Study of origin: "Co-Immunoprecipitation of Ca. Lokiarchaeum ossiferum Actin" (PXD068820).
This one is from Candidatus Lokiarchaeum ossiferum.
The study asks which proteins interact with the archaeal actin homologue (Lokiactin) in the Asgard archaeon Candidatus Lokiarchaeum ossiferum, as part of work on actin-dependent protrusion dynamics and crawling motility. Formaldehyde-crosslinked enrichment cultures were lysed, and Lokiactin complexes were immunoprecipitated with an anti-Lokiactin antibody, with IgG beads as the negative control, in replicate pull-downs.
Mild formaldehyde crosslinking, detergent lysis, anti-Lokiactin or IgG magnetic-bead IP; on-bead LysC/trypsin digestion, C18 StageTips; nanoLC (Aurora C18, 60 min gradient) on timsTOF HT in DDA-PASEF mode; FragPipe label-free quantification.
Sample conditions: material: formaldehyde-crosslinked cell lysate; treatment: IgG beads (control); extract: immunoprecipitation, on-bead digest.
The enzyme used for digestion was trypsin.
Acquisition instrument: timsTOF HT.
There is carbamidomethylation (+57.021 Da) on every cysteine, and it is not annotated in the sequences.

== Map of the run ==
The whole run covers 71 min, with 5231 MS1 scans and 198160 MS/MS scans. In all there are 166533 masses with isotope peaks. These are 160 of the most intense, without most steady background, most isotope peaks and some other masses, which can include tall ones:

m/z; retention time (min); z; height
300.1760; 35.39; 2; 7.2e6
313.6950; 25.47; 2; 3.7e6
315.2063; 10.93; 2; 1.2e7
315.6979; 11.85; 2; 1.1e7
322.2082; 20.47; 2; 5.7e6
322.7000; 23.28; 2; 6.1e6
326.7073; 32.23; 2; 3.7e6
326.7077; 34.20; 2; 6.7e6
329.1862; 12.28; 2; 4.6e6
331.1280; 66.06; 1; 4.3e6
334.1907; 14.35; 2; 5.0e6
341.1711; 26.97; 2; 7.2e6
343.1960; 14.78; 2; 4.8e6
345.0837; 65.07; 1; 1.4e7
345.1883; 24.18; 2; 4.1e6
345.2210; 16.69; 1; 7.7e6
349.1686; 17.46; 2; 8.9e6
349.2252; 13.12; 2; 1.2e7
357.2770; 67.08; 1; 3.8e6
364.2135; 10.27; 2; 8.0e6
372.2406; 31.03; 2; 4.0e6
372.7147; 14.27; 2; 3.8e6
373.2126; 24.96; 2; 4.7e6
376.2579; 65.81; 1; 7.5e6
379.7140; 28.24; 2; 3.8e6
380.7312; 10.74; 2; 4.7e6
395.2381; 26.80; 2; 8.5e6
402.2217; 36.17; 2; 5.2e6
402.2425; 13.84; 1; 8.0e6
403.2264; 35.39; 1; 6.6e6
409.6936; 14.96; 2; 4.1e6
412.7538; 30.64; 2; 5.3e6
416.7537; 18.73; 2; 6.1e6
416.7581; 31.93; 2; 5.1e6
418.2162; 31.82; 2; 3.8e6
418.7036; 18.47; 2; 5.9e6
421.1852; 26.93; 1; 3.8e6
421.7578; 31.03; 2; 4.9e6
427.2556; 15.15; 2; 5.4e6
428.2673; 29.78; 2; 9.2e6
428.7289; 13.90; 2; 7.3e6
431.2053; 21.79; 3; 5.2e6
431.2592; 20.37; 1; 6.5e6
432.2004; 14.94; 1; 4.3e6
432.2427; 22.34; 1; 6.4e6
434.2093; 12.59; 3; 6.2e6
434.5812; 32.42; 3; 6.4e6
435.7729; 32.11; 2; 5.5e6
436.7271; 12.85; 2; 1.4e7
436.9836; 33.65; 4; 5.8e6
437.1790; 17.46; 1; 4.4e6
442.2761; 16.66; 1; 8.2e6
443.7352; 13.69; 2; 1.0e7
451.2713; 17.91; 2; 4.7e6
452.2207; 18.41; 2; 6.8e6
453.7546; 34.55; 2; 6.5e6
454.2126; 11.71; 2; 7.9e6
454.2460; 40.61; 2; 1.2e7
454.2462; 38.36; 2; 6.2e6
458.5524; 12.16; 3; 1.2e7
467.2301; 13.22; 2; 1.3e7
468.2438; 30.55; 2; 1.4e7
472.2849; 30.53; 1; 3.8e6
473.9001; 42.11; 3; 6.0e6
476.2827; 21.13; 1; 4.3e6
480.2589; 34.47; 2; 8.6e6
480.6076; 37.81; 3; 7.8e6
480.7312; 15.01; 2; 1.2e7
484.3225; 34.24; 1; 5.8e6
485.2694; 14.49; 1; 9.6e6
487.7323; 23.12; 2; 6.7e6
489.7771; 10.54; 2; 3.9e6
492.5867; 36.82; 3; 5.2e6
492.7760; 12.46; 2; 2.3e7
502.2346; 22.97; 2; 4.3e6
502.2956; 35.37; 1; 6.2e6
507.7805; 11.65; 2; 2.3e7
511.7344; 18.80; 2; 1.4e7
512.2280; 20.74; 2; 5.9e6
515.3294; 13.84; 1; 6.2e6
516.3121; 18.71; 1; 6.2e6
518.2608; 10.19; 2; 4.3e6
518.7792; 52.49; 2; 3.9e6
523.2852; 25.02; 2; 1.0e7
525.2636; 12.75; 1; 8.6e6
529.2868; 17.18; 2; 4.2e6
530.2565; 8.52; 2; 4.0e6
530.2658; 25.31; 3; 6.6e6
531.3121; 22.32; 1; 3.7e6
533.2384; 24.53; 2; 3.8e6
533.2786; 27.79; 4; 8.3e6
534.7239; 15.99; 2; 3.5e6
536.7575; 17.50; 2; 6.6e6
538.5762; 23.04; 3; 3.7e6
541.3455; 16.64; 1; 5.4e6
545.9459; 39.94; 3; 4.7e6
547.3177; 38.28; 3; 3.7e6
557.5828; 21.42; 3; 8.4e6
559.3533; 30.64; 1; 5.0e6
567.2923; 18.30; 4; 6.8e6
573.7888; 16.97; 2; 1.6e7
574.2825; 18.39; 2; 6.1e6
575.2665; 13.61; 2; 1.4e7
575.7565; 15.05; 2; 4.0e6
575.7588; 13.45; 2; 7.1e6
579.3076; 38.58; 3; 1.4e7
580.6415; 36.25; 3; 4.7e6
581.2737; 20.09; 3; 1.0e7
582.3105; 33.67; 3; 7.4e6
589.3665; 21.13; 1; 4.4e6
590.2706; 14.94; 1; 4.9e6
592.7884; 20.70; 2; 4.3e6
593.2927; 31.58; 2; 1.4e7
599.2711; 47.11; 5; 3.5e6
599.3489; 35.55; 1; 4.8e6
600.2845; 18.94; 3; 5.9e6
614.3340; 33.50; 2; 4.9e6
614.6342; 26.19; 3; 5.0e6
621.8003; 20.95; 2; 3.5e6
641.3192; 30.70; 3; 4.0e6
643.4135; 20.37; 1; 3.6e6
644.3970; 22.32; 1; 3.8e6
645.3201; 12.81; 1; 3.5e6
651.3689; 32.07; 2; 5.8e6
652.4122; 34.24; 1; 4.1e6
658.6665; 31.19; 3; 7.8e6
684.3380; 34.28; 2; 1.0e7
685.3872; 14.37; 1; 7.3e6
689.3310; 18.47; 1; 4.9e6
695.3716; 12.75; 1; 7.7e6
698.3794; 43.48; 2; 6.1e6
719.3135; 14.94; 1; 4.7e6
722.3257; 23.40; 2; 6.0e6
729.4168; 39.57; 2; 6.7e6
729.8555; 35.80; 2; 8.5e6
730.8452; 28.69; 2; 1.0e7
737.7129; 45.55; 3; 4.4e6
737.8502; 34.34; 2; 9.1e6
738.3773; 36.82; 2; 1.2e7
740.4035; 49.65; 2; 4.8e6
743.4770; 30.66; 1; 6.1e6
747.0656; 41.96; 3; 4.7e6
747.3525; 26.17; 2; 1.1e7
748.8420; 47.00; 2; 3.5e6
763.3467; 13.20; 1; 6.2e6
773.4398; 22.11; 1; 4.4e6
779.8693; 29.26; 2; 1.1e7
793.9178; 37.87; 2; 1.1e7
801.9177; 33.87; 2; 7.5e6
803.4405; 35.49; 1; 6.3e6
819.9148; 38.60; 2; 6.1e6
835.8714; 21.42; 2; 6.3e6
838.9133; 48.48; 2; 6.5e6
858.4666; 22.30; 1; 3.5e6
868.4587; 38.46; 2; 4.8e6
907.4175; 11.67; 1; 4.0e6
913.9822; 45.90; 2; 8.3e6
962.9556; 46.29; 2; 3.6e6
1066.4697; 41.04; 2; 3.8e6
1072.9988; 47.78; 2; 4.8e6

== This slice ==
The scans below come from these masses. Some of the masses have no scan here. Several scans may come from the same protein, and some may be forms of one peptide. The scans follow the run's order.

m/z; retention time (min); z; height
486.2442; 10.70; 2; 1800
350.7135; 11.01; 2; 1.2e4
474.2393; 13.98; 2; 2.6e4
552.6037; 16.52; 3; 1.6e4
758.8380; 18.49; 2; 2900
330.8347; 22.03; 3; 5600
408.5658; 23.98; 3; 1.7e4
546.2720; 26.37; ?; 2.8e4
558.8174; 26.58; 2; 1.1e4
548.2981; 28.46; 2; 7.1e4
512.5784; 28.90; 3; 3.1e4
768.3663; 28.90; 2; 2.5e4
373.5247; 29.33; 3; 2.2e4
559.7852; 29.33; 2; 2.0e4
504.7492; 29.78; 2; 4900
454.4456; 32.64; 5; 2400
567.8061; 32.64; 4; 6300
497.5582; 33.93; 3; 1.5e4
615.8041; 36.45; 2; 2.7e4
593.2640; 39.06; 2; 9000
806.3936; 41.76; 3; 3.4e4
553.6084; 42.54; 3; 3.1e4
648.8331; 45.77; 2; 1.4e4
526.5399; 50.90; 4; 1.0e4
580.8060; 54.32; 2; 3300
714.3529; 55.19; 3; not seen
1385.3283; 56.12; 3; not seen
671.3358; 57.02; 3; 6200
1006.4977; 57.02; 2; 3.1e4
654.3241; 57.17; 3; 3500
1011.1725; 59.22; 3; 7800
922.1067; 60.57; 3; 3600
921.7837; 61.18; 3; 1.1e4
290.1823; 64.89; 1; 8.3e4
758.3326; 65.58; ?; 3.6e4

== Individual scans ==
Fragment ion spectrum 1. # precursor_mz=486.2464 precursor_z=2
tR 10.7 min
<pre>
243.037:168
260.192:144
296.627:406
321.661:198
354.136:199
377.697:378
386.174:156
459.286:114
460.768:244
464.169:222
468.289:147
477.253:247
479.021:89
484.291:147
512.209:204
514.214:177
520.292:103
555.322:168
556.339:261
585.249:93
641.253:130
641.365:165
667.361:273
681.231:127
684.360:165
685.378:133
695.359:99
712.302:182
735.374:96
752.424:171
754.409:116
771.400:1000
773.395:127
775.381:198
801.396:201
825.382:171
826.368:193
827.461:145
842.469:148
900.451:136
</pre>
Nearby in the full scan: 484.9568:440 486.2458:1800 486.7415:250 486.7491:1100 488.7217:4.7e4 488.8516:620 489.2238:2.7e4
Peak annotations: 260.192 = y2, 377.697 = y7-17^2, 468.289 = y4, 555.322 = y5, 641.253 = b6, 684.360 = y6, 712.302 = b7, 771.400 = y7, 825.382 = b8, 900.451 = y8
Peptide call: AESESHAIK, secure, 99%
Protein: Band 7 domain-containing protein (NEF87_004764, A0ABY6I1A3)

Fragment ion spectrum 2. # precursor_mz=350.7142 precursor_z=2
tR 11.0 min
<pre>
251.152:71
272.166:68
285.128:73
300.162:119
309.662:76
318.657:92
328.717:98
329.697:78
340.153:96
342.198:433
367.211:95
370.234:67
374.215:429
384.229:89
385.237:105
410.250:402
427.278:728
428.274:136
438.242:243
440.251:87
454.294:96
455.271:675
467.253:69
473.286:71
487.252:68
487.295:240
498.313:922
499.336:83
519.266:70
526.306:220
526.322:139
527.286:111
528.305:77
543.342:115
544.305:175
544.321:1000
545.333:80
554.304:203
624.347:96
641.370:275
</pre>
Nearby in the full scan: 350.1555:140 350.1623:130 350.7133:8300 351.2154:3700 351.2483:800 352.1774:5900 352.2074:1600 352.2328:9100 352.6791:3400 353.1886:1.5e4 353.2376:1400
Peak annotations: 300.162 = y3-17, 342.198 = parent-17^2, 367.211 = b4-17, 374.215 = y4, 384.229 = b4, 427.278 = a5, 438.242 = b5-17, 455.271 = b5, 487.295 = y5, 498.313 = a6, 526.306 = b6, 527.286 = y6-17, 544.321 = y6
Peptide call: RGIGAAR, secure, 99%
Protein: Glutamyl-tRNA(Gln) amidotransferase subunit E (gatE, A0ABY6HRA0)

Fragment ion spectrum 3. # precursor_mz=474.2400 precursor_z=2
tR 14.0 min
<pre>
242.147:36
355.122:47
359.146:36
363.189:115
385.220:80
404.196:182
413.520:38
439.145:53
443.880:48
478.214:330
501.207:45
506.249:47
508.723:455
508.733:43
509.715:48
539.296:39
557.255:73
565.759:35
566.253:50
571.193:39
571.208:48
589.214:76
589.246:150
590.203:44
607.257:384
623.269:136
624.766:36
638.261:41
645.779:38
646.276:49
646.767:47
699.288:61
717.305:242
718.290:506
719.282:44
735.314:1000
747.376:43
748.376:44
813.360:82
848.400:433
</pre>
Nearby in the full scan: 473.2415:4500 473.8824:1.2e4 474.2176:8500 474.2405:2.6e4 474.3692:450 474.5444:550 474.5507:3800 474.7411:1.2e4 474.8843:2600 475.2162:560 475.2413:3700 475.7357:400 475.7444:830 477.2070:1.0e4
Peak annotations: 363.189 = y3, 478.214 = y4, 589.246 = y5-18, 607.257 = y5, 717.305 = y6-18, 718.290 = y6-17, 735.314 = y6, 848.400 = y7
Peptide call: VLQEDTDK, secure, 99%
Protein: Pyruvate synthase subunit PorB (NEF87_002422, A0ABY6HTD5)

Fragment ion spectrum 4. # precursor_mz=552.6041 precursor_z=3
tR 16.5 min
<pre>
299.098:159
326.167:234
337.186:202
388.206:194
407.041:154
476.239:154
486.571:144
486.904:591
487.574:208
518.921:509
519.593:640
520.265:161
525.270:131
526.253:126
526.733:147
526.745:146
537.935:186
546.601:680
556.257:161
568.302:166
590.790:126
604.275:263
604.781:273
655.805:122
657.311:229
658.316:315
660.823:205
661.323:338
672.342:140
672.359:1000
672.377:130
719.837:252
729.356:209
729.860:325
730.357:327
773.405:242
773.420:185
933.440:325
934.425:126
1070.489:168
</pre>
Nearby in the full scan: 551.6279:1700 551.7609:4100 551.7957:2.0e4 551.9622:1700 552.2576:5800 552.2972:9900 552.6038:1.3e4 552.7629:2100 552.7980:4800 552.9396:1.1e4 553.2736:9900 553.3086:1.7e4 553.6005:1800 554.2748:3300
Peak annotations: 476.239 = y4, 486.571 = y12^3, 518.921 = y13^3, 525.270 = internal HIHH, 526.253 = internal PVEEA, 526.745 = y9-18^2, 546.601 = parent-18^3, 568.302 = b5-18, 590.790 = b10^2, 604.275 = y10^2, 604.781 = y10^2 13C, 660.823 = y11^2, 672.359 = y6, 719.837 = b12^2, 729.356 = y12^2, 729.860 = y12^2 13C, 730.357 = y12^2 13C2, 773.405 = y7, 933.440 = y8, 1070.489 = y9
Peptide call: TPHIHHCTPVEEAK, secure, 99%
Protein: CTCHY-type domain-containing protein (NEF87_002487, A0ABY6HRR0)

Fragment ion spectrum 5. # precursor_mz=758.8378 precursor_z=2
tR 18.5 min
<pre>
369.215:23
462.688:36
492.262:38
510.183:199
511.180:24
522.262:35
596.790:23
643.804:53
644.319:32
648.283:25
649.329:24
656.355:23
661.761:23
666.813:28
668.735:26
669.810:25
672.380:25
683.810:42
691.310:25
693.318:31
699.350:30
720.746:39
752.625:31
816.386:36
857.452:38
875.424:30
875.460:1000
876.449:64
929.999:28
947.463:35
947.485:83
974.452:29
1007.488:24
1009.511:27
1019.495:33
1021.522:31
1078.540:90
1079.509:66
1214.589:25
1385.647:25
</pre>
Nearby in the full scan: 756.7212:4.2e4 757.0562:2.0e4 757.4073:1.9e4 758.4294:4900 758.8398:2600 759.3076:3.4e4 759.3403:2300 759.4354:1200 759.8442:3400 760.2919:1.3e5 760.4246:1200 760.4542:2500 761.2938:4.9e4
Peak annotations: no assignments
Peptide call: no reliable match

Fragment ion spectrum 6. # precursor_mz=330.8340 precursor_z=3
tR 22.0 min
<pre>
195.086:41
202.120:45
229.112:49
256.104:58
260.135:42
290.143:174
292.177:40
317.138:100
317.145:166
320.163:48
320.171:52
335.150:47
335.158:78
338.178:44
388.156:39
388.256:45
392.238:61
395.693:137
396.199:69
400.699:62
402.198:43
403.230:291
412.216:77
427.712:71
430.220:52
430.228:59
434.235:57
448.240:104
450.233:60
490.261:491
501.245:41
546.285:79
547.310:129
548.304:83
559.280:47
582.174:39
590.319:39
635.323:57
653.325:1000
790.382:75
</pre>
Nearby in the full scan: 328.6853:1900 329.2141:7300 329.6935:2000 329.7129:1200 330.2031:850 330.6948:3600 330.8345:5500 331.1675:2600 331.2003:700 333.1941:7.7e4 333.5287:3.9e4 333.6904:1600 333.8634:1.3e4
Peak annotations: 202.120 = y3^2, 290.143 = y2, 320.171 = b3-18, 338.178 = b3, 395.693 = y6^2, 403.230 = y3, 490.261 = y4, 501.245 = b4, 635.323 = y5-18, 653.325 = y5, 790.382 = y6
Peptide call: TVHYSLDR, probable, 90%
Protein: Glutamyl-tRNA(Gln) amidotransferase subunit E (gatE, A0ABY6HRA0)

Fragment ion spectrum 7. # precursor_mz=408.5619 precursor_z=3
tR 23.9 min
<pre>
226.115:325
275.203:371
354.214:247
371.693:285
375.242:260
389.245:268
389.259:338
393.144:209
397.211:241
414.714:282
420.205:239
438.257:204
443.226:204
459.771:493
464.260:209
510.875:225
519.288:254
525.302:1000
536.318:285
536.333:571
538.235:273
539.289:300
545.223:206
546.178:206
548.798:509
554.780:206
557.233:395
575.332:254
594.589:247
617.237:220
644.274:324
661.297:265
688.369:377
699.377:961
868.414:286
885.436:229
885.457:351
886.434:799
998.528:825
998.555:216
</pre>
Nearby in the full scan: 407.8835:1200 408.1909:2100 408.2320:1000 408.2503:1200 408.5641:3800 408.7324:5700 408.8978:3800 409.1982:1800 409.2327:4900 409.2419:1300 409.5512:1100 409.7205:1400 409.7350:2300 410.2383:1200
Peak annotations: 389.245 = y3, 414.714 = y6^2, 443.226 = y7^2, 519.288 = y4-17, 525.302 = b5, 536.318 = y4, 539.289 = b9^2, 688.369 = b6, 699.377 = y5, 868.414 = y7-17, 998.528 = y8
Peptide call: KPLGEYFNKK, secure, 99%
Protein: Pyruvate synthase subunit PorB (NEF87_002422, A0ABY6HTD5)

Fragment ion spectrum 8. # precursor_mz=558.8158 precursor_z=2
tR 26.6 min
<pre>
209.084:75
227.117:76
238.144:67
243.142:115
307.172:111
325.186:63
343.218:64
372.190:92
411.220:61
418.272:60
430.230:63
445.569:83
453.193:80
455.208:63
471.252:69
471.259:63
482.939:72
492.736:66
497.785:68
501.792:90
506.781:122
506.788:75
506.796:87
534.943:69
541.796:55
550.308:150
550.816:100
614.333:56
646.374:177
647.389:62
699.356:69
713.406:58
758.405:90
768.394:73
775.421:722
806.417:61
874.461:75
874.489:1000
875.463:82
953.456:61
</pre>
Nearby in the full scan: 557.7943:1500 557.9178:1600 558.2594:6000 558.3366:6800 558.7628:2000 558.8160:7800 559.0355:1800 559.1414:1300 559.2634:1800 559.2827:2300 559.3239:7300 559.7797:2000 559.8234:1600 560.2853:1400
Peak annotations: 243.142 = b2, 325.186 = b3-17, 418.272 = y4, 471.259 = b4, 501.792 = y9^2, 550.308 = parent-17^2, 646.374 = y6, 699.356 = b6, 758.405 = y7-17, 768.394 = b7-18, 775.421 = y7, 874.489 = y8
Peptide call: NKVEIDSLAK, secure, 99%
Protein: Glutamyl-tRNA(Gln) amidotransferase subunit E (gatE, A0ABY6HRA0)

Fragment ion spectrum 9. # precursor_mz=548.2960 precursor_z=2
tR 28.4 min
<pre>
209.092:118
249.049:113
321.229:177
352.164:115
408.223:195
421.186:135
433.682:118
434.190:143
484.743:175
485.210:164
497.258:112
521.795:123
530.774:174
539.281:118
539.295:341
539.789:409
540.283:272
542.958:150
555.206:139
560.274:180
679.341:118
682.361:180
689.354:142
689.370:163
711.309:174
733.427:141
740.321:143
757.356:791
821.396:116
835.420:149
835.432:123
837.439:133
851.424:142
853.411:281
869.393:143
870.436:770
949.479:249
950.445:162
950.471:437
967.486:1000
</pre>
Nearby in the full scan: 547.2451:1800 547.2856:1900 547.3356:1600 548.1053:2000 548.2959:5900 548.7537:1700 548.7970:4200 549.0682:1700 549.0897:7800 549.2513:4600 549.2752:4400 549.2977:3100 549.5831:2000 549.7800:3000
Peak annotations: 321.229 = b3-18, 408.223 = y3, 539.295 = parent-18^2, 539.789 = parent-17^2, 560.274 = internal PLGEY, 740.321 = y6-17, 757.356 = y6, 835.432 = b7, 853.411 = y7-17, 870.436 = y7, 949.479 = b8, 950.471 = y8-17, 967.486 = y8
Peptide call: KPLGEYFNK, secure, 99%
Protein: Pyruvate synthase subunit PorB (NEF87_002422, A0ABY6HTD5)

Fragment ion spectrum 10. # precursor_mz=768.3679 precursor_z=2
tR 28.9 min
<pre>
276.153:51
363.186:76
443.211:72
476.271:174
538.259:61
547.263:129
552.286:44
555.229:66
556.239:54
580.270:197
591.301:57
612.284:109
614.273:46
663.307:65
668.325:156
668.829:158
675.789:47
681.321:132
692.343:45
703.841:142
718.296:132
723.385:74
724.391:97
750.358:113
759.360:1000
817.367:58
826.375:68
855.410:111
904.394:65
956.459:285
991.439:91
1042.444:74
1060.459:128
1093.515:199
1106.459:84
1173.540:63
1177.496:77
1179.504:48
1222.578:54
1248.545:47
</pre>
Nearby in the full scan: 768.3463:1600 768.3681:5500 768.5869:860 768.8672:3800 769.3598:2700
Peak annotations: 276.153 = y2, 363.186 = y3, 443.211 = b4, 476.271 = y4, 538.259 = y9-18^2, 547.263 = y9^2, 580.270 = b5, 591.301 = y5, 663.307 = b6-18, 668.325 = y11^2, 668.829 = y11^2 13C, 681.321 = b6, 692.343 = y6, 703.841 = y12^2, 759.360 = parent-18^2, 826.375 = b7-18, 855.410 = y7, 956.459 = y8, 1042.444 = b9-18, 1060.459 = b9, 1093.515 = y9, 1173.540 = b10, 1222.578 = y10
Peptide call: EALEHTYTDLSEK, secure, 99%
Protein: Glutamyl-tRNA(Gln) amidotransferase subunit E (gatE, A0ABY6HRA0)

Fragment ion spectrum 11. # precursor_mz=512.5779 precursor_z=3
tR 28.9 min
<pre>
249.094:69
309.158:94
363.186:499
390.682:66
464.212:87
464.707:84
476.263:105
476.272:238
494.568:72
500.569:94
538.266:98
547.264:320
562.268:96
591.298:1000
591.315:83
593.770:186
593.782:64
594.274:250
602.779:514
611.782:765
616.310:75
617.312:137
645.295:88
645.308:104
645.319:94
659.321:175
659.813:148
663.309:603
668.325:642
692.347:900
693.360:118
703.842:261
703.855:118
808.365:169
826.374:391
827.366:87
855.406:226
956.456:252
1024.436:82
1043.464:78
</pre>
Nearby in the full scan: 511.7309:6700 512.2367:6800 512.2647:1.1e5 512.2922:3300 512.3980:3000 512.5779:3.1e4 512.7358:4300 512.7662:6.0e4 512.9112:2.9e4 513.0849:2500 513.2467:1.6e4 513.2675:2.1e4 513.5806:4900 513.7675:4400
Same neutral mass as scan 10, at another charge and at about the same time. The peaks in common include scan 10's y4, y5, y6, y7, y8, y9^2, y11^2 and y12^2.
Peak annotations: 363.186 = y3, 464.212 = b8-18^2, 476.272 = y4, 547.264 = y9^2, 562.268 = b5-18, 591.298 = y5, 602.779 = y10-18^2, 611.782 = y10^2, 659.321 = y11-18^2, 659.813 = y11-17^2, 663.309 = b6-18, 668.325 = y11^2, 692.347 = y6, 703.842 = y12^2, 826.374 = b7-18, 855.406 = y7, 956.456 = y8
Peptide call: EALEHTYTDLSEK, secure, 99%
Protein: Glutamyl-tRNA(Gln) amidotransferase subunit E (gatE, A0ABY6HRA0)

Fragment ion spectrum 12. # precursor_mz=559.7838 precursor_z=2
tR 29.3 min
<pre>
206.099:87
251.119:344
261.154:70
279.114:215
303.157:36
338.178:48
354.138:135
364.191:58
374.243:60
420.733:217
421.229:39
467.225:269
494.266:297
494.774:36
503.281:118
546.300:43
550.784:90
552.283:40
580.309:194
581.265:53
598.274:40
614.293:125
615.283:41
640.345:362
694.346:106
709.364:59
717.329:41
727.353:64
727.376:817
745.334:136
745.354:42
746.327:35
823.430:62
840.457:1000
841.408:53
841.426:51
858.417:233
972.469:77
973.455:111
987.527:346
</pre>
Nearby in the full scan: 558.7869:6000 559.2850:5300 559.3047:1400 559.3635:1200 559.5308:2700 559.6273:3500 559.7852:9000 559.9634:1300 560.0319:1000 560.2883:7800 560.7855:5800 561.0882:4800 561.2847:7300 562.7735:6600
Peak annotations: 251.119 = a2, 261.154 = y2, 279.114 = b2, 364.191 = y6^2, 374.243 = y3, 420.733 = y7^2, 467.225 = internal LSHE, 494.266 = y8^2, 503.281 = y4, 550.784 = parent-18^2, 598.274 = b5-18, 640.345 = y5, 709.364 = y6-18, 727.376 = y6, 745.334 = b6, 823.430 = y7-17, 840.457 = y7, 858.417 = b7, 972.469 = b8, 987.527 = y8
Peptide call: MFLSHEINK, secure, 99%
Protein: Glutamyl-tRNA(Gln) amidotransferase subunit E (gatE, A0ABY6HRA0)

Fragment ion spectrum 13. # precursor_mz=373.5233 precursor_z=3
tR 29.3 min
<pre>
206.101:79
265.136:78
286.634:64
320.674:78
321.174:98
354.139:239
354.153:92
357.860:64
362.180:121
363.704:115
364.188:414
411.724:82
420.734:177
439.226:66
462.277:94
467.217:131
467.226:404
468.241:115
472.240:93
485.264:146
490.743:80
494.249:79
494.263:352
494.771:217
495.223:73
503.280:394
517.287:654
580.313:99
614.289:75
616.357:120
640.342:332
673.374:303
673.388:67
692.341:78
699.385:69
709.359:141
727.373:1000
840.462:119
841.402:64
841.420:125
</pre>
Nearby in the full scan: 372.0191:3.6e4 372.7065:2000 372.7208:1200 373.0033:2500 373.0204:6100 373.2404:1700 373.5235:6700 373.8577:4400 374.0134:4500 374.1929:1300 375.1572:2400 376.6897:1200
Same neutral mass as scan 12, at another charge and at about the same time. Shared peaks include scan 12's y4, y5, y6, y6^2, y7, y7^2 and y8^2.
Peak annotations: 320.674 = y5^2, 354.139 = internal SHE, 364.188 = y6^2, 411.724 = y7-18^2, 420.734 = y7^2, 467.226 = internal LSHE, 485.264 = y4-18, 494.263 = y8^2, 503.280 = y4, 640.342 = y5, 709.359 = y6-18, 727.373 = y6, 840.462 = y7
Peptide call: MFLSHEINK, secure, 99%
Protein: Glutamyl-tRNA(Gln) amidotransferase subunit E (gatE, A0ABY6HRA0)

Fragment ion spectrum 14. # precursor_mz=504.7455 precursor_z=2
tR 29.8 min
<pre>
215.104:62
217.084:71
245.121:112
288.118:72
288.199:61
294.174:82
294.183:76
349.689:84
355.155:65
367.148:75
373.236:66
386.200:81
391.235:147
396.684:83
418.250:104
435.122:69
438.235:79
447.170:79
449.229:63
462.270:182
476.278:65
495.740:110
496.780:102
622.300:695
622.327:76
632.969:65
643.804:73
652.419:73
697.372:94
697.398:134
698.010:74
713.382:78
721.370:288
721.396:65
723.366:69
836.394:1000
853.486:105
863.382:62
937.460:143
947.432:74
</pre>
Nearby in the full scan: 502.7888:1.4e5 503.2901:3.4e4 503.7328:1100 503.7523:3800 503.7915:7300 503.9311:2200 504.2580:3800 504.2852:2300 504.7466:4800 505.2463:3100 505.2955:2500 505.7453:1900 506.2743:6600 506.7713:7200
Peak annotations: 215.104 = internal DV, 288.118 = b3, 294.183 = y2, 391.235 = y3, 462.270 = y4, 495.740 = parent-18^2, 622.300 = y5, 721.370 = y6, 836.394 = y7
Peptide call: ATDVCAPFK, secure, 99%
Protein: CTCHY-type domain-containing protein (NEF87_002487, A0ABY6HRR0)

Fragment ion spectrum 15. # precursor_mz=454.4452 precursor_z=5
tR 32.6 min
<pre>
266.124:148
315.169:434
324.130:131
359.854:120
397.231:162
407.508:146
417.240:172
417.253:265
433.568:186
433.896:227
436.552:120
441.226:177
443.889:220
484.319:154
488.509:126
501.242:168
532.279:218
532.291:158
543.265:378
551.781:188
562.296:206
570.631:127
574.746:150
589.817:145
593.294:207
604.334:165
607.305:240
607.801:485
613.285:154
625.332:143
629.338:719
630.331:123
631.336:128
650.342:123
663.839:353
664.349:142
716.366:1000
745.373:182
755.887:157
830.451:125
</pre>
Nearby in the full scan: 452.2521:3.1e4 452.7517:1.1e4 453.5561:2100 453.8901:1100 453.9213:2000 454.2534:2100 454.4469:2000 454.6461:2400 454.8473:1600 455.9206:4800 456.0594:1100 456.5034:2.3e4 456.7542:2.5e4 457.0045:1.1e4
Peak annotations: 266.124 = internal HAG, 315.169 = y5^2, 417.253 = y3, 532.279 = y4, 604.334 = y10^2, 629.338 = y5, 663.839 = b12^2, 664.349 = y11-17^2, 716.366 = y6
Peptide call: LGFHAGLEVHHQIISPDNRK, probable, 90%
Protein: Glutamyl-tRNA(Gln) amidotransferase subunit E (gatE, A0ABY6HRA0)

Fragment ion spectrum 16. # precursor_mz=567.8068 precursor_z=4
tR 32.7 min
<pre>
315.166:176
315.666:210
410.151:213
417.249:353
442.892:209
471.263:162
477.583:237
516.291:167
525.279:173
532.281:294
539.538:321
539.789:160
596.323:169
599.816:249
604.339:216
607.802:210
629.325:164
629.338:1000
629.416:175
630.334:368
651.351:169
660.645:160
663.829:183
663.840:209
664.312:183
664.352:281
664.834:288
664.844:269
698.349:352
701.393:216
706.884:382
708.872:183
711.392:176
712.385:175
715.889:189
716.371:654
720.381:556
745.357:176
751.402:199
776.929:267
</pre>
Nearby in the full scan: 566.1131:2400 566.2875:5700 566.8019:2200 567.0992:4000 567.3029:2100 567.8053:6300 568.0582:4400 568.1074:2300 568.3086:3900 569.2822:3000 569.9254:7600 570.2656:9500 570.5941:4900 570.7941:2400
Same neutral mass as scan 15, in a different charge state and at about the same time. The peaks in common include that scan's b12^2, y3, y4, y5, y5^2, y6 and y10^2.
Peak annotations: 315.166 = y5^2, 417.249 = y3, 442.892 = b12^3, 525.279 = y18^4, 532.281 = y4, 539.538 = y19^4, 539.789 = y19^4 13C, 599.816 = b11^2, 604.339 = y10^2, 629.338 = y5, 663.840 = b12^2, 664.352 = y11-17^2, 698.349 = y6-18, 716.371 = y6, 720.381 = b13^2, 776.929 = b14^2
Peptide call: LGFHAGLEVHHQIISPDNRK, probable, 90%
Protein: Glutamyl-tRNA(Gln) amidotransferase subunit E (gatE, A0ABY6HRA0)

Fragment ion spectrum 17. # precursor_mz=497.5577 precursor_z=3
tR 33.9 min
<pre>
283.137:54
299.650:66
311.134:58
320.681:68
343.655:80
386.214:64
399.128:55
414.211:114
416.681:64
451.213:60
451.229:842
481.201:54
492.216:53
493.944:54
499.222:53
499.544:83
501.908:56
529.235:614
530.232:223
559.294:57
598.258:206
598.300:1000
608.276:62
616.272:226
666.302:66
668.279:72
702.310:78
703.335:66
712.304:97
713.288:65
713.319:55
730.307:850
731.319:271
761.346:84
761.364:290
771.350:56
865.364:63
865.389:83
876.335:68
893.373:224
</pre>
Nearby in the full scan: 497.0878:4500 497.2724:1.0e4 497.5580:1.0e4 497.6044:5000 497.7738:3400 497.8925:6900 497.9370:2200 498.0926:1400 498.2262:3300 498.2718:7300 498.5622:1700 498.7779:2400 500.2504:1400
Peak annotations: 299.650 = y4^2, 386.214 = a4, 414.211 = b4, 451.229 = y3, 529.235 = b5, 530.232 = y8-18^2, 598.258 = b6-18, 598.300 = y4, 616.272 = b6, 712.304 = b7-18, 713.288 = b7-17, 730.307 = b7, 761.364 = y5, 876.335 = b8-17, 893.373 = b8
Peptide call: REGADSNYFFER, secure, 99%
Protein: Glutamyl-tRNA(Gln) amidotransferase subunit E (gatE, A0ABY6HRA0)

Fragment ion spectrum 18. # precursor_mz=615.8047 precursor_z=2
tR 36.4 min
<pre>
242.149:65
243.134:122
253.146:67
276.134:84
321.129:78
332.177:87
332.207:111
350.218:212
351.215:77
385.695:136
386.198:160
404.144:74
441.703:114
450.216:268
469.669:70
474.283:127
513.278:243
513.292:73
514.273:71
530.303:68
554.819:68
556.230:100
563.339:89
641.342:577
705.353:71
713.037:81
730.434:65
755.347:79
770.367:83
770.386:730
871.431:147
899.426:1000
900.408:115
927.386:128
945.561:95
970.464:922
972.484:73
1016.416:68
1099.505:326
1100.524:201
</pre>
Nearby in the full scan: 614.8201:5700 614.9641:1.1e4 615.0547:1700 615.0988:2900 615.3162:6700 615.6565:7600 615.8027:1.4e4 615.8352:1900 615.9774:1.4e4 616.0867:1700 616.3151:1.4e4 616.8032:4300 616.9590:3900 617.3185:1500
Peak annotations: 243.134 = y2-18, 332.177 = y3, 332.207 = b3-18, 350.218 = b3, 385.695 = b6^2, 441.703 = b7-17^2, 450.216 = b7^2, 513.278 = b4, 641.342 = b5, 770.386 = b6, 871.431 = a7, 899.426 = b7, 970.464 = b8, 1099.505 = b9
Peptide call: HLVYQEEAEL, secure, 99%
Protein: Pyruvate synthase subunit PorB (NEF87_002422, A0ABY6HTD5)

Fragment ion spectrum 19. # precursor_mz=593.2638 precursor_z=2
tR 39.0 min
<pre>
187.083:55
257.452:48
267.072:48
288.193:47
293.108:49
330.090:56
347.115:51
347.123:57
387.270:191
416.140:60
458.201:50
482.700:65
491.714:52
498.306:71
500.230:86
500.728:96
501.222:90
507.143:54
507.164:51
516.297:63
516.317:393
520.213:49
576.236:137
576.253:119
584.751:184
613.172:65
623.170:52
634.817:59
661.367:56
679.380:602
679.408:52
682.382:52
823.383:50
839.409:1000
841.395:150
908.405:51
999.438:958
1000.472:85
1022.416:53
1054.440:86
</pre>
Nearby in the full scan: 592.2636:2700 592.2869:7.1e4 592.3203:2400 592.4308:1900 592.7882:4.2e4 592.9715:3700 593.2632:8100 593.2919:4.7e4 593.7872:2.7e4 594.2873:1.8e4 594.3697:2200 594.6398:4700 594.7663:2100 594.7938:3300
Peak annotations: 347.115 = b2, 387.270 = y3, 491.714 = y7-17^2, 498.306 = y4-18, 500.230 = y7^2, 500.728 = y7^2 13C, 507.143 = b3, 516.317 = y4, 584.751 = parent-17^2, 613.172 = internal CCYE, 661.367 = y5-18, 679.380 = y5, 839.409 = y6, 999.438 = y7
Peptide call: WCCYEVLR, secure, 99%
Protein: Glutamyl-tRNA(Gln) amidotransferase subunit E (gatE, A0ABY6HRA0)

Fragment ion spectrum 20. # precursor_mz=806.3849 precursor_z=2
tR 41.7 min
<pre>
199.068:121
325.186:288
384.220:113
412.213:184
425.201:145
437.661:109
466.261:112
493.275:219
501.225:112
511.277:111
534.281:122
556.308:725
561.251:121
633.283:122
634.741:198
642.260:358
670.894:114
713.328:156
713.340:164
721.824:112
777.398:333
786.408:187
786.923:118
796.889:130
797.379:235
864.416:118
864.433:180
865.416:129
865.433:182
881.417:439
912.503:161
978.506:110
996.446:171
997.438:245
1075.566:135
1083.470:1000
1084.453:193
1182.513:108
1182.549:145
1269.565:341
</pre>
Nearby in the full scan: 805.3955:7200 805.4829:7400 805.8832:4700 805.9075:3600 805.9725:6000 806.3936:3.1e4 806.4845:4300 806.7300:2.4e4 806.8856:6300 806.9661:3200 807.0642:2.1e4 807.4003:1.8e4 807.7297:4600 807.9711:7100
Peak annotations: 325.186 = b4-18, 412.213 = b5-18, 425.201 = y3, 511.277 = b6-18, 713.340 = b8-18, 797.379 = parent-18^2, 881.417 = y7, 996.446 = y8, 1083.470 = y9, 1182.549 = y10, 1269.565 = y11
Peptide call: VATASVSDPMDLYDK, probable, 90%
Protein: Pyruvate synthase subunit PorB (NEF87_002422, A0ABY6HTD5)

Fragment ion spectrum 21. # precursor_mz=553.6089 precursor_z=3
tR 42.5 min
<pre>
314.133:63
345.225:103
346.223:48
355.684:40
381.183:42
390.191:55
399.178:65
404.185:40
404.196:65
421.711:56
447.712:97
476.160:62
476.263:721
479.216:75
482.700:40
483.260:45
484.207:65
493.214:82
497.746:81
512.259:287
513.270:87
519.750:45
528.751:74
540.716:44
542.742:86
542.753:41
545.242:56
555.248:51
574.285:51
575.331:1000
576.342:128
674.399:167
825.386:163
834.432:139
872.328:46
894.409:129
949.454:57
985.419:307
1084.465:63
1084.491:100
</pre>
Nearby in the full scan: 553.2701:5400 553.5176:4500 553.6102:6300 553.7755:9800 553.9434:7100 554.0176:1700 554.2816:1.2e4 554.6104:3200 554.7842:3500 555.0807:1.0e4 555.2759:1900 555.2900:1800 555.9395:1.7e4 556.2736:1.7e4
Peak annotations: 314.133 = internal PTD, 345.225 = y3, 355.684 = b6^2, 399.178 = b3, 404.196 = b7-18^2, 476.263 = y4, 484.207 = b8-18^2, 493.214 = b8^2, 512.259 = b4, 542.753 = b9^2, 574.285 = y10^2, 575.331 = y5, 674.399 = y6, 825.386 = b7, 834.432 = y7, 949.454 = y8, 985.419 = b8, 1084.491 = b9
Peptide call: FNHIPTDCVVMGIR, secure, 99%
Protein: Glutamyl-tRNA(Gln) amidotransferase subunit E (gatE, A0ABY6HRA0)

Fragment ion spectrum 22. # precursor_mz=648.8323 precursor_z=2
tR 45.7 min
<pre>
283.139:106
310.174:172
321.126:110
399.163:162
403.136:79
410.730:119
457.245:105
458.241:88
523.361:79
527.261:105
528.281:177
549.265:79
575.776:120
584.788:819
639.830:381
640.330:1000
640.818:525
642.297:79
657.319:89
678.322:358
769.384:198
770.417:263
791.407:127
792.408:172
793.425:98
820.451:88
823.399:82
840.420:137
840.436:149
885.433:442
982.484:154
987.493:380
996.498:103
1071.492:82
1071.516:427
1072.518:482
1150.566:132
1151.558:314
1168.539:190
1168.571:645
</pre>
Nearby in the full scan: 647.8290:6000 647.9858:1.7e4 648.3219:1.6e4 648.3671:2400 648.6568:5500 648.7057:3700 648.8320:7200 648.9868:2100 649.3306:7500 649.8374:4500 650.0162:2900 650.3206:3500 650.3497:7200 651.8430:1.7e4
Peak annotations: 310.174 = y2, 399.163 = internal PWD, 457.245 = y3, 527.261 = b4, 528.281 = y4, 575.776 = b9^2, 584.788 = y9^2, 639.830 = parent-18^2, 640.330 = parent-17^2, 657.319 = y5, 769.384 = b6, 770.417 = y6, 823.399 = b7-17, 840.420 = b7, 885.433 = y7, 987.493 = b8, 1071.516 = y8, 1072.518 = y8 13C, 1150.566 = b9, 1151.558 = y9-17, 1168.571 = y9
Peptide call: KPWDIEAFYK, secure, 99%
Protein: Glutamyl-tRNA(Gln) amidotransferase subunit E (gatE, A0ABY6HRA0)

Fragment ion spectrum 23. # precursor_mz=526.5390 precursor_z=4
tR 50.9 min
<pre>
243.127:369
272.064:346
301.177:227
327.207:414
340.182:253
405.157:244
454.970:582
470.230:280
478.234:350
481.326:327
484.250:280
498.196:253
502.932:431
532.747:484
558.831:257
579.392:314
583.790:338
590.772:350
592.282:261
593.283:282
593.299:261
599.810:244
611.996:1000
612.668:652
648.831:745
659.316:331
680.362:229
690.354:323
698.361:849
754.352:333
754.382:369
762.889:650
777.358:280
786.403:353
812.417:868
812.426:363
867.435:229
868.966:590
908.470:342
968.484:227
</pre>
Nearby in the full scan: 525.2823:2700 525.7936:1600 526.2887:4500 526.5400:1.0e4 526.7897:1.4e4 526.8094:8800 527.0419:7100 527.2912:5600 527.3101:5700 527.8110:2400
Peak annotations: 327.207 = y3-18, 484.250 = y8^2, 579.392 = b6, 592.282 = y10^2, 611.996 = y16^3, 648.831 = y11^2, 698.361 = y12^2, 754.382 = y13-17^2, 762.889 = y13^2, 812.417 = y14^2, 812.426 = y7-18, 868.966 = y15^2, 908.470 = y16-18^2
Peptide call: LGVPLVEVITDHRDVDTPK, probable, 90%
Protein: Glutamyl-tRNA(Gln) amidotransferase subunit E (gatE, A0ABY6HRA0)

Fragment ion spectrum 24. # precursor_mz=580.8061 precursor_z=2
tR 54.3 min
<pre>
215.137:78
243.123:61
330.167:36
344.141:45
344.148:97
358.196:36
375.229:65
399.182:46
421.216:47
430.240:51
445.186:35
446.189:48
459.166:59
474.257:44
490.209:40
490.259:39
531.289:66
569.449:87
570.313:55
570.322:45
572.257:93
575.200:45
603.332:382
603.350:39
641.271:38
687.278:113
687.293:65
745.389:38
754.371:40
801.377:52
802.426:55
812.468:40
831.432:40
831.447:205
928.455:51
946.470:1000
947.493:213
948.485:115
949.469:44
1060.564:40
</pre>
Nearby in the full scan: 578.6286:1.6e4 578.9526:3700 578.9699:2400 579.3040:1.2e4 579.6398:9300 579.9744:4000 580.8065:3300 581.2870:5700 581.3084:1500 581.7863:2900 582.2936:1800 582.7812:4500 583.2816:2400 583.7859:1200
Peak annotations: 215.137 = b2, 330.167 = b3, 358.196 = y3-17, 375.229 = y3, 445.186 = b4, 490.259 = y4, 603.332 = y5, 831.447 = y7, 928.455 = y8-18, 946.470 = y8
Peptide call: TIDDILDDLK, secure, 99%
Protein: Glutamyl-tRNA(Gln) amidotransferase subunit E (gatE, A0ABY6HRA0)

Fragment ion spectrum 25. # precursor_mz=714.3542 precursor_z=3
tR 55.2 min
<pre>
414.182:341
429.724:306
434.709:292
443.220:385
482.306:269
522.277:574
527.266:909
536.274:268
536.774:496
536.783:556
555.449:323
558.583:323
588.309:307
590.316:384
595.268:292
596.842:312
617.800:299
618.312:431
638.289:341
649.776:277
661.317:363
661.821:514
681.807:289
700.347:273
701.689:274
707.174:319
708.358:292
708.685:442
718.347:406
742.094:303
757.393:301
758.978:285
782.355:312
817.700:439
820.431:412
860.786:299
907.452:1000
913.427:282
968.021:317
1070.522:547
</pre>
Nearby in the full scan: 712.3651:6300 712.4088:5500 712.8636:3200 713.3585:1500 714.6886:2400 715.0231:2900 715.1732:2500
Peak annotations: 434.709 = b7-17^2, 443.220 = b7^2, 527.266 = b9-18^2, 536.274 = b9^2, 590.316 = y6, 617.800 = b10^2, 661.317 = b11^2, 661.821 = b11^2 13C, 708.358 = parent-18^3, 708.685 = parent-17^3, 757.393 = b6, 820.431 = y8, 907.452 = y9, 1070.522 = y10
Peptide call: KREDVEQSVYSMVSDALGK, probable, 90%
Protein: Band 7 domain-containing protein (NEF87_004764, A0ABY6I1A3)

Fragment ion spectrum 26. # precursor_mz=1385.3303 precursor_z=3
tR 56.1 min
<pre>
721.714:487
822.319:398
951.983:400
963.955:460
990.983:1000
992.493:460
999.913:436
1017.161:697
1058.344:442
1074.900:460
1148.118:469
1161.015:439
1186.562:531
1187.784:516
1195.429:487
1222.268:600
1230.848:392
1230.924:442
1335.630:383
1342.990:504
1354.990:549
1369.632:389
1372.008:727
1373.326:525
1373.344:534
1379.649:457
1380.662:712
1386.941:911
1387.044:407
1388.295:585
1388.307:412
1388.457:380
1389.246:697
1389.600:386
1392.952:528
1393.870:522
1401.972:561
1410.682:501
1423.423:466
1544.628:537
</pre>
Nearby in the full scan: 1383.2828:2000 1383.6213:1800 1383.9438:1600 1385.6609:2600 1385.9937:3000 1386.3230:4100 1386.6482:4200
Peak annotations: no assignments
Peptide call: unknown

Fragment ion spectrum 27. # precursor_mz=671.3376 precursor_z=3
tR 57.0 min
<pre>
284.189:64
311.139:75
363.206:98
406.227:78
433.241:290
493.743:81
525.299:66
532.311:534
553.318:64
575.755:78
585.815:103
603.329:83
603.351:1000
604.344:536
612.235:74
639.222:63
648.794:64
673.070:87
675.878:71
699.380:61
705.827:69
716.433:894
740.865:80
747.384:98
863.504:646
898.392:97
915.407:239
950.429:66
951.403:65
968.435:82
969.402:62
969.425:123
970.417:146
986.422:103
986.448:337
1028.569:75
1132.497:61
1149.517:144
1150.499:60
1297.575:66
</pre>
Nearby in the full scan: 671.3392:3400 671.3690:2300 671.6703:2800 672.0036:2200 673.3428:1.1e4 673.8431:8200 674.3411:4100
Peak annotations: 311.139 = internal YF, 433.241 = y4, 532.311 = y5, 603.351 = y6, 716.433 = y7, 863.504 = y8, 898.392 = b9-17, 915.407 = b9, 968.435 = b10-18, 969.425 = b10-17, 986.448 = b10, 1132.497 = b11-17, 1149.517 = b11
Peptide call: TALNLGDDDAYFLAVASQK, probable, 90%
Protein: Glutamyl-tRNA(Gln) amidotransferase subunit E (gatE, A0ABY6HRA0)

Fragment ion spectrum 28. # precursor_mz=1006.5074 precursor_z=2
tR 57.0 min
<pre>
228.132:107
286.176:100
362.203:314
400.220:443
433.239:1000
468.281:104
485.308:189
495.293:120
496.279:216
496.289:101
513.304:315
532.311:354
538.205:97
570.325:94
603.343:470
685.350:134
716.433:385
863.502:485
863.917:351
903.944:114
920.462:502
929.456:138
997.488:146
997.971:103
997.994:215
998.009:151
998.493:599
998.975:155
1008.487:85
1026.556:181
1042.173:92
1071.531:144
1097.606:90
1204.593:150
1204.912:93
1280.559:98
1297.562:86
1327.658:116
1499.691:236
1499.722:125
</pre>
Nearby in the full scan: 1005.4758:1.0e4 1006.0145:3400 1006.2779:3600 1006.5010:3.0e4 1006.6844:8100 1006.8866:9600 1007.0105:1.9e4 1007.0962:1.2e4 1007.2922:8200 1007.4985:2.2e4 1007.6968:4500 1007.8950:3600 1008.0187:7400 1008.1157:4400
Same neutral mass as scan 27, in a different charge state and at about the same time. The peaks in common include scan 27's y4, y5, y6, y7 and y8.
Peak annotations: 286.176 = b3, 362.203 = y3, 400.220 = b4, 433.239 = y4, 485.308 = a5, 495.293 = b5-18, 496.279 = b5-17, 513.304 = b5, 532.311 = y5, 570.325 = b6, 603.343 = y6, 685.350 = b7, 716.433 = y7, 863.502 = y8, 863.917 = y16^2, 920.462 = y17^2, 997.488 = parent-18^2, 997.994 = parent-17^2, 1026.556 = y9, 1097.606 = y10, 1327.658 = y12, 1499.691 = y14
Peptide call: TALNLGDDDAYFLAVASQK, secure, 99%
Protein: Glutamyl-tRNA(Gln) amidotransferase subunit E (gatE, A0ABY6HRA0)

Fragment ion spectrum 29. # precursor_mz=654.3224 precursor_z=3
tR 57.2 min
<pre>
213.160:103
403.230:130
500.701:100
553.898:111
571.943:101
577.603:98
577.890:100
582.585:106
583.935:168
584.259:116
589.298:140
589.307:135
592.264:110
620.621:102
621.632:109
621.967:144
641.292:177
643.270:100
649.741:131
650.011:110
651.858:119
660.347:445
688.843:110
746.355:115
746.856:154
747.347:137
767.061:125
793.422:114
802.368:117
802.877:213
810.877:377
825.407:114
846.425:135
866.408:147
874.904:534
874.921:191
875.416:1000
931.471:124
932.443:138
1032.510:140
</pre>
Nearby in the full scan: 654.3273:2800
Peak annotations: 213.160 = b2, 403.230 = y3, 589.307 = y4, 660.347 = y5, 688.843 = y10^2, 746.355 = y11^2, 746.856 = y11^2 13C, 802.368 = y12-17^2, 802.877 = y12-17^2 13C, 810.877 = y12^2, 846.425 = y6, 874.904 = y13^2, 1032.510 = y7
Peptide call: VLQEDTDKWWAWIDR, secure, 99%
Protein: Pyruvate synthase subunit PorB (NEF87_002422, A0ABY6HTD5)

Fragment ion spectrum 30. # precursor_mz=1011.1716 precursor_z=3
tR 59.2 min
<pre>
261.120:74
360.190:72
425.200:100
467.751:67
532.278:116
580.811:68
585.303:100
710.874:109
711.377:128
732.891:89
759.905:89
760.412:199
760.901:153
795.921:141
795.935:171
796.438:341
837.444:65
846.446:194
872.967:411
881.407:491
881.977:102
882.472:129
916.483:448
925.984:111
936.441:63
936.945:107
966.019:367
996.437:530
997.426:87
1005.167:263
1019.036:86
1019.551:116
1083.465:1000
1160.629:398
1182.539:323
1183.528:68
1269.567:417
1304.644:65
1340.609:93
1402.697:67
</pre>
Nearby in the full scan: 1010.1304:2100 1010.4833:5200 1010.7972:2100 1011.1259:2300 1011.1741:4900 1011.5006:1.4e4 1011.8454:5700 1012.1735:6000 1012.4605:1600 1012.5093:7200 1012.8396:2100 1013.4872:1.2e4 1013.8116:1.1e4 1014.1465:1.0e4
Compared with scan 20, this peptide measures about 1419.74 Da heavier. Shared peaks include that scan's y3, y7, y8, y9, y10 and y11.
Peak annotations: 360.190 = internal VPY, 425.200 = y3, 532.278 = internal PYVAT, 580.811 = b11^2, 710.874 = b13^2, 711.377 = b13^2 13C, 760.412 = b14^2, 795.921 = b15^2, 837.444 = b16-18^2, 846.446 = b16^2, 872.967 = b17-18^2, 881.407 = y7, 881.977 = b17^2, 882.472 = b17^2 13C, 916.483 = b18-18^2, 936.441 = y17^2, 936.945 = y17^2 13C, 966.019 = b19-18^2, 996.437 = y8, 1005.167 = parent-18^3, 1083.465 = y9, 1160.629 = b11, 1182.539 = y10, 1269.567 = y11, 1340.609 = y12, 1402.697 = y26^2
Peptide call: NLPMIVAAHNVPYVATASVSDPMDLYDK, probable, 90%
Protein: Pyruvate synthase subunit PorB (NEF87_002422, A0ABY6HTD5)

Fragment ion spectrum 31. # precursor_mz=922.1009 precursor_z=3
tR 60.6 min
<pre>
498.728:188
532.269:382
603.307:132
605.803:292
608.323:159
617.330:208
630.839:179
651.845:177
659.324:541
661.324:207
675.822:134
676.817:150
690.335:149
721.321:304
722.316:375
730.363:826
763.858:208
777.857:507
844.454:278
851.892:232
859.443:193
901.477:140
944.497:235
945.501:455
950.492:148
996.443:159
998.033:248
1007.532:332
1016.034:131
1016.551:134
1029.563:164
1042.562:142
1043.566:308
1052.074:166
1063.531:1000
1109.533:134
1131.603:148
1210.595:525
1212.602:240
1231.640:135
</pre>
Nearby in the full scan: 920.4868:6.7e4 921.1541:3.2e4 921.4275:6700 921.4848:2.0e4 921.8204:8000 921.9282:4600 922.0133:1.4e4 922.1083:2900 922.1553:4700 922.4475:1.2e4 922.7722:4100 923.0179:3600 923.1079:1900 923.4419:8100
Peak annotations: 498.728 = b9^2, 532.269 = y9^2, 605.803 = y10^2, 690.335 = y6, 721.321 = b13^2, 777.857 = b14^2, 996.443 = b9, 1063.531 = y9, 1109.533 = b10, 1210.595 = y10
Peptide call: DTIQHAQMAIDCGIFPLYEIEN(deam)GK, favoured, 65%
Protein: Pyruvate synthase subunit PorB (NEF87_002422, A0ABY6HTD5), if the peptide is right

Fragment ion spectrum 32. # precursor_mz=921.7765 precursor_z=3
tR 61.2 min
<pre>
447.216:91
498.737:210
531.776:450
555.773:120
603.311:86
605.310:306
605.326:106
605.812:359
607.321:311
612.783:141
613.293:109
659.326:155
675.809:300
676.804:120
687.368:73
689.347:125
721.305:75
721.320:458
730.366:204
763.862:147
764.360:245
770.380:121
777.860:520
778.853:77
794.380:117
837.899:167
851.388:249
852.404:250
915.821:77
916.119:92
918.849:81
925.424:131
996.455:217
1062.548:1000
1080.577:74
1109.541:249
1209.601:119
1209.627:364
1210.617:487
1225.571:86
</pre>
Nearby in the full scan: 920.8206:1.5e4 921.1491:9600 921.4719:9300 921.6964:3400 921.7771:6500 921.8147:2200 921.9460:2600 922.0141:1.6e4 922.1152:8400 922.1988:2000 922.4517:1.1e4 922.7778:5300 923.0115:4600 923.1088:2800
Peak annotations: 447.216 = y4, 498.737 = b9^2, 531.776 = y9^2, 605.310 = y10^2, 605.812 = y10^2 13C, 612.783 = b11^2, 689.347 = y6, 721.320 = b13^2, 770.380 = y13^2, 777.860 = b14^2, 794.380 = b7, 851.388 = b15^2, 852.404 = y7, 925.424 = b8, 996.455 = b9, 1062.548 = y9, 1109.541 = b10, 1209.627 = y10
Peptide call: DTIQHAQMAIDCGIFPLYEIENGK, probable, 90%
Protein: Pyruvate synthase subunit PorB (NEF87_002422, A0ABY6HTD5)

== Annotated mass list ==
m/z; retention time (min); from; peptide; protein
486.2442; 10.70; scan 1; AESESHAIK; Band 7 domain-containing protein (A0ABY6I1A3)
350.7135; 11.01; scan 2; RGIGAAR; gatE
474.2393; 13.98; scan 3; VLQEDTDK; Pyruvate synthase subunit PorB (A0ABY6HTD5)
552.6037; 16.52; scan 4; TPHIHHCTPVEEAK; CTCHY-type domain-containing protein (A0ABY6HRR0)
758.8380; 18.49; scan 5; unknown; -
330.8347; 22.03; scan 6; TVHYSLDR; gatE
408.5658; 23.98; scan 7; KPLGEYFNKK; Pyruvate synthase subunit PorB (A0ABY6HTD5)
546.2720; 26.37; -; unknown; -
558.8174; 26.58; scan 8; NKVEIDSLAK; gatE
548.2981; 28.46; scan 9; KPLGEYFNK; Pyruvate synthase subunit PorB (A0ABY6HTD5)
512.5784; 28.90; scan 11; EALEHTYTDLSEK; gatE
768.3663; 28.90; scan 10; EALEHTYTDLSEK; gatE
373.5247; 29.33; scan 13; MFLSHEINK; gatE
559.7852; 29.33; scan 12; MFLSHEINK; gatE
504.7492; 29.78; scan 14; ATDVCAPFK; CTCHY-type domain-containing protein (A0ABY6HRR0)
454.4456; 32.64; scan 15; LGFHAGLEVHHQIISPDNRK; gatE
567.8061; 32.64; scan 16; LGFHAGLEVHHQIISPDNRK; gatE
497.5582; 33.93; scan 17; REGADSNYFFER; gatE
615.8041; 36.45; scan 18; HLVYQEEAEL; Pyruvate synthase subunit PorB (A0ABY6HTD5)
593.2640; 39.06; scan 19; WCCYEVLR; gatE
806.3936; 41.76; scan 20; VATASVSDPMDLYDK; Pyruvate synthase subunit PorB (A0ABY6HTD5)
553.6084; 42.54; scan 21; FNHIPTDCVVMGIR; gatE
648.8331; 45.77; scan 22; KPWDIEAFYK; gatE
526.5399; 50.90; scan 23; LGVPLVEVITDHRDVDTPK; gatE
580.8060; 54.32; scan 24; TIDDILDDLK; gatE
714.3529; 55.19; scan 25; KREDVEQSVYSMVSDALGK; Band 7 domain-containing protein (A0ABY6I1A3)
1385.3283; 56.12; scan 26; unknown; -
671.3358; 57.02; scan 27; TALNLGDDDAYFLAVASQK; gatE
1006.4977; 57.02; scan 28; TALNLGDDDAYFLAVASQK; gatE
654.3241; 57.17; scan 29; VLQEDTDKWWAWIDR; Pyruvate synthase subunit PorB (A0ABY6HTD5)
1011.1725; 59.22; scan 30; NLPMIVAAHNVPYVATASVSDPMDLYDK; Pyruvate synthase subunit PorB (A0ABY6HTD5)
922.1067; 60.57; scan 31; DTIQHAQMAIDCGIFPLYEIEN(deam)GK (uncertain); Pyruvate synthase subunit PorB (A0ABY6HTD5), if the peptide is right
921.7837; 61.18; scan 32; DTIQHAQMAIDCGIFPLYEIENGK; Pyruvate synthase subunit PorB (A0ABY6HTD5)
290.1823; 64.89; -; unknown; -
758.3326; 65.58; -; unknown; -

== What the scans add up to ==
- Scans 1 and 25: 2 peptides of Band 7 domain-containing protein (NEF87_004764, A0ABY6I1A3). These scans cover residues 147-165 and 291-299 of its 406 residues.
- Scans 2, 6, 8, 10, 11, 12, 13, 15, 16, 17, 19, 21, 22, 23, 24, 27 and 28: 13 peptides of Glutamyl-tRNA(Gln) amidotransferase subunit E (gatE, A0ABY6HRA0). These scans cover residues 12-31, 183-209, 230-236, 263-270, 289-315, 352-360, 367-378, 389-407, 478-487, 537-546 and 580-589 of its 664 residues.
- Scans 3, 7, 9, 18, 20, 29, 30 and 32: 8 peptides of Pyruvate synthase subunit PorB (NEF87_002422, A0ABY6HTD5). These scans cover residues 168-195, 224-247, 264-273 and 288-312 of its 312 residues. Scan 31 may belong here too.
- Scans 4 and 14: 2 peptides of CTCHY-type domain-containing protein (NEF87_002487, A0ABY6HRR0). These scans cover residues 18-31 and 159-167 of its 170 residues.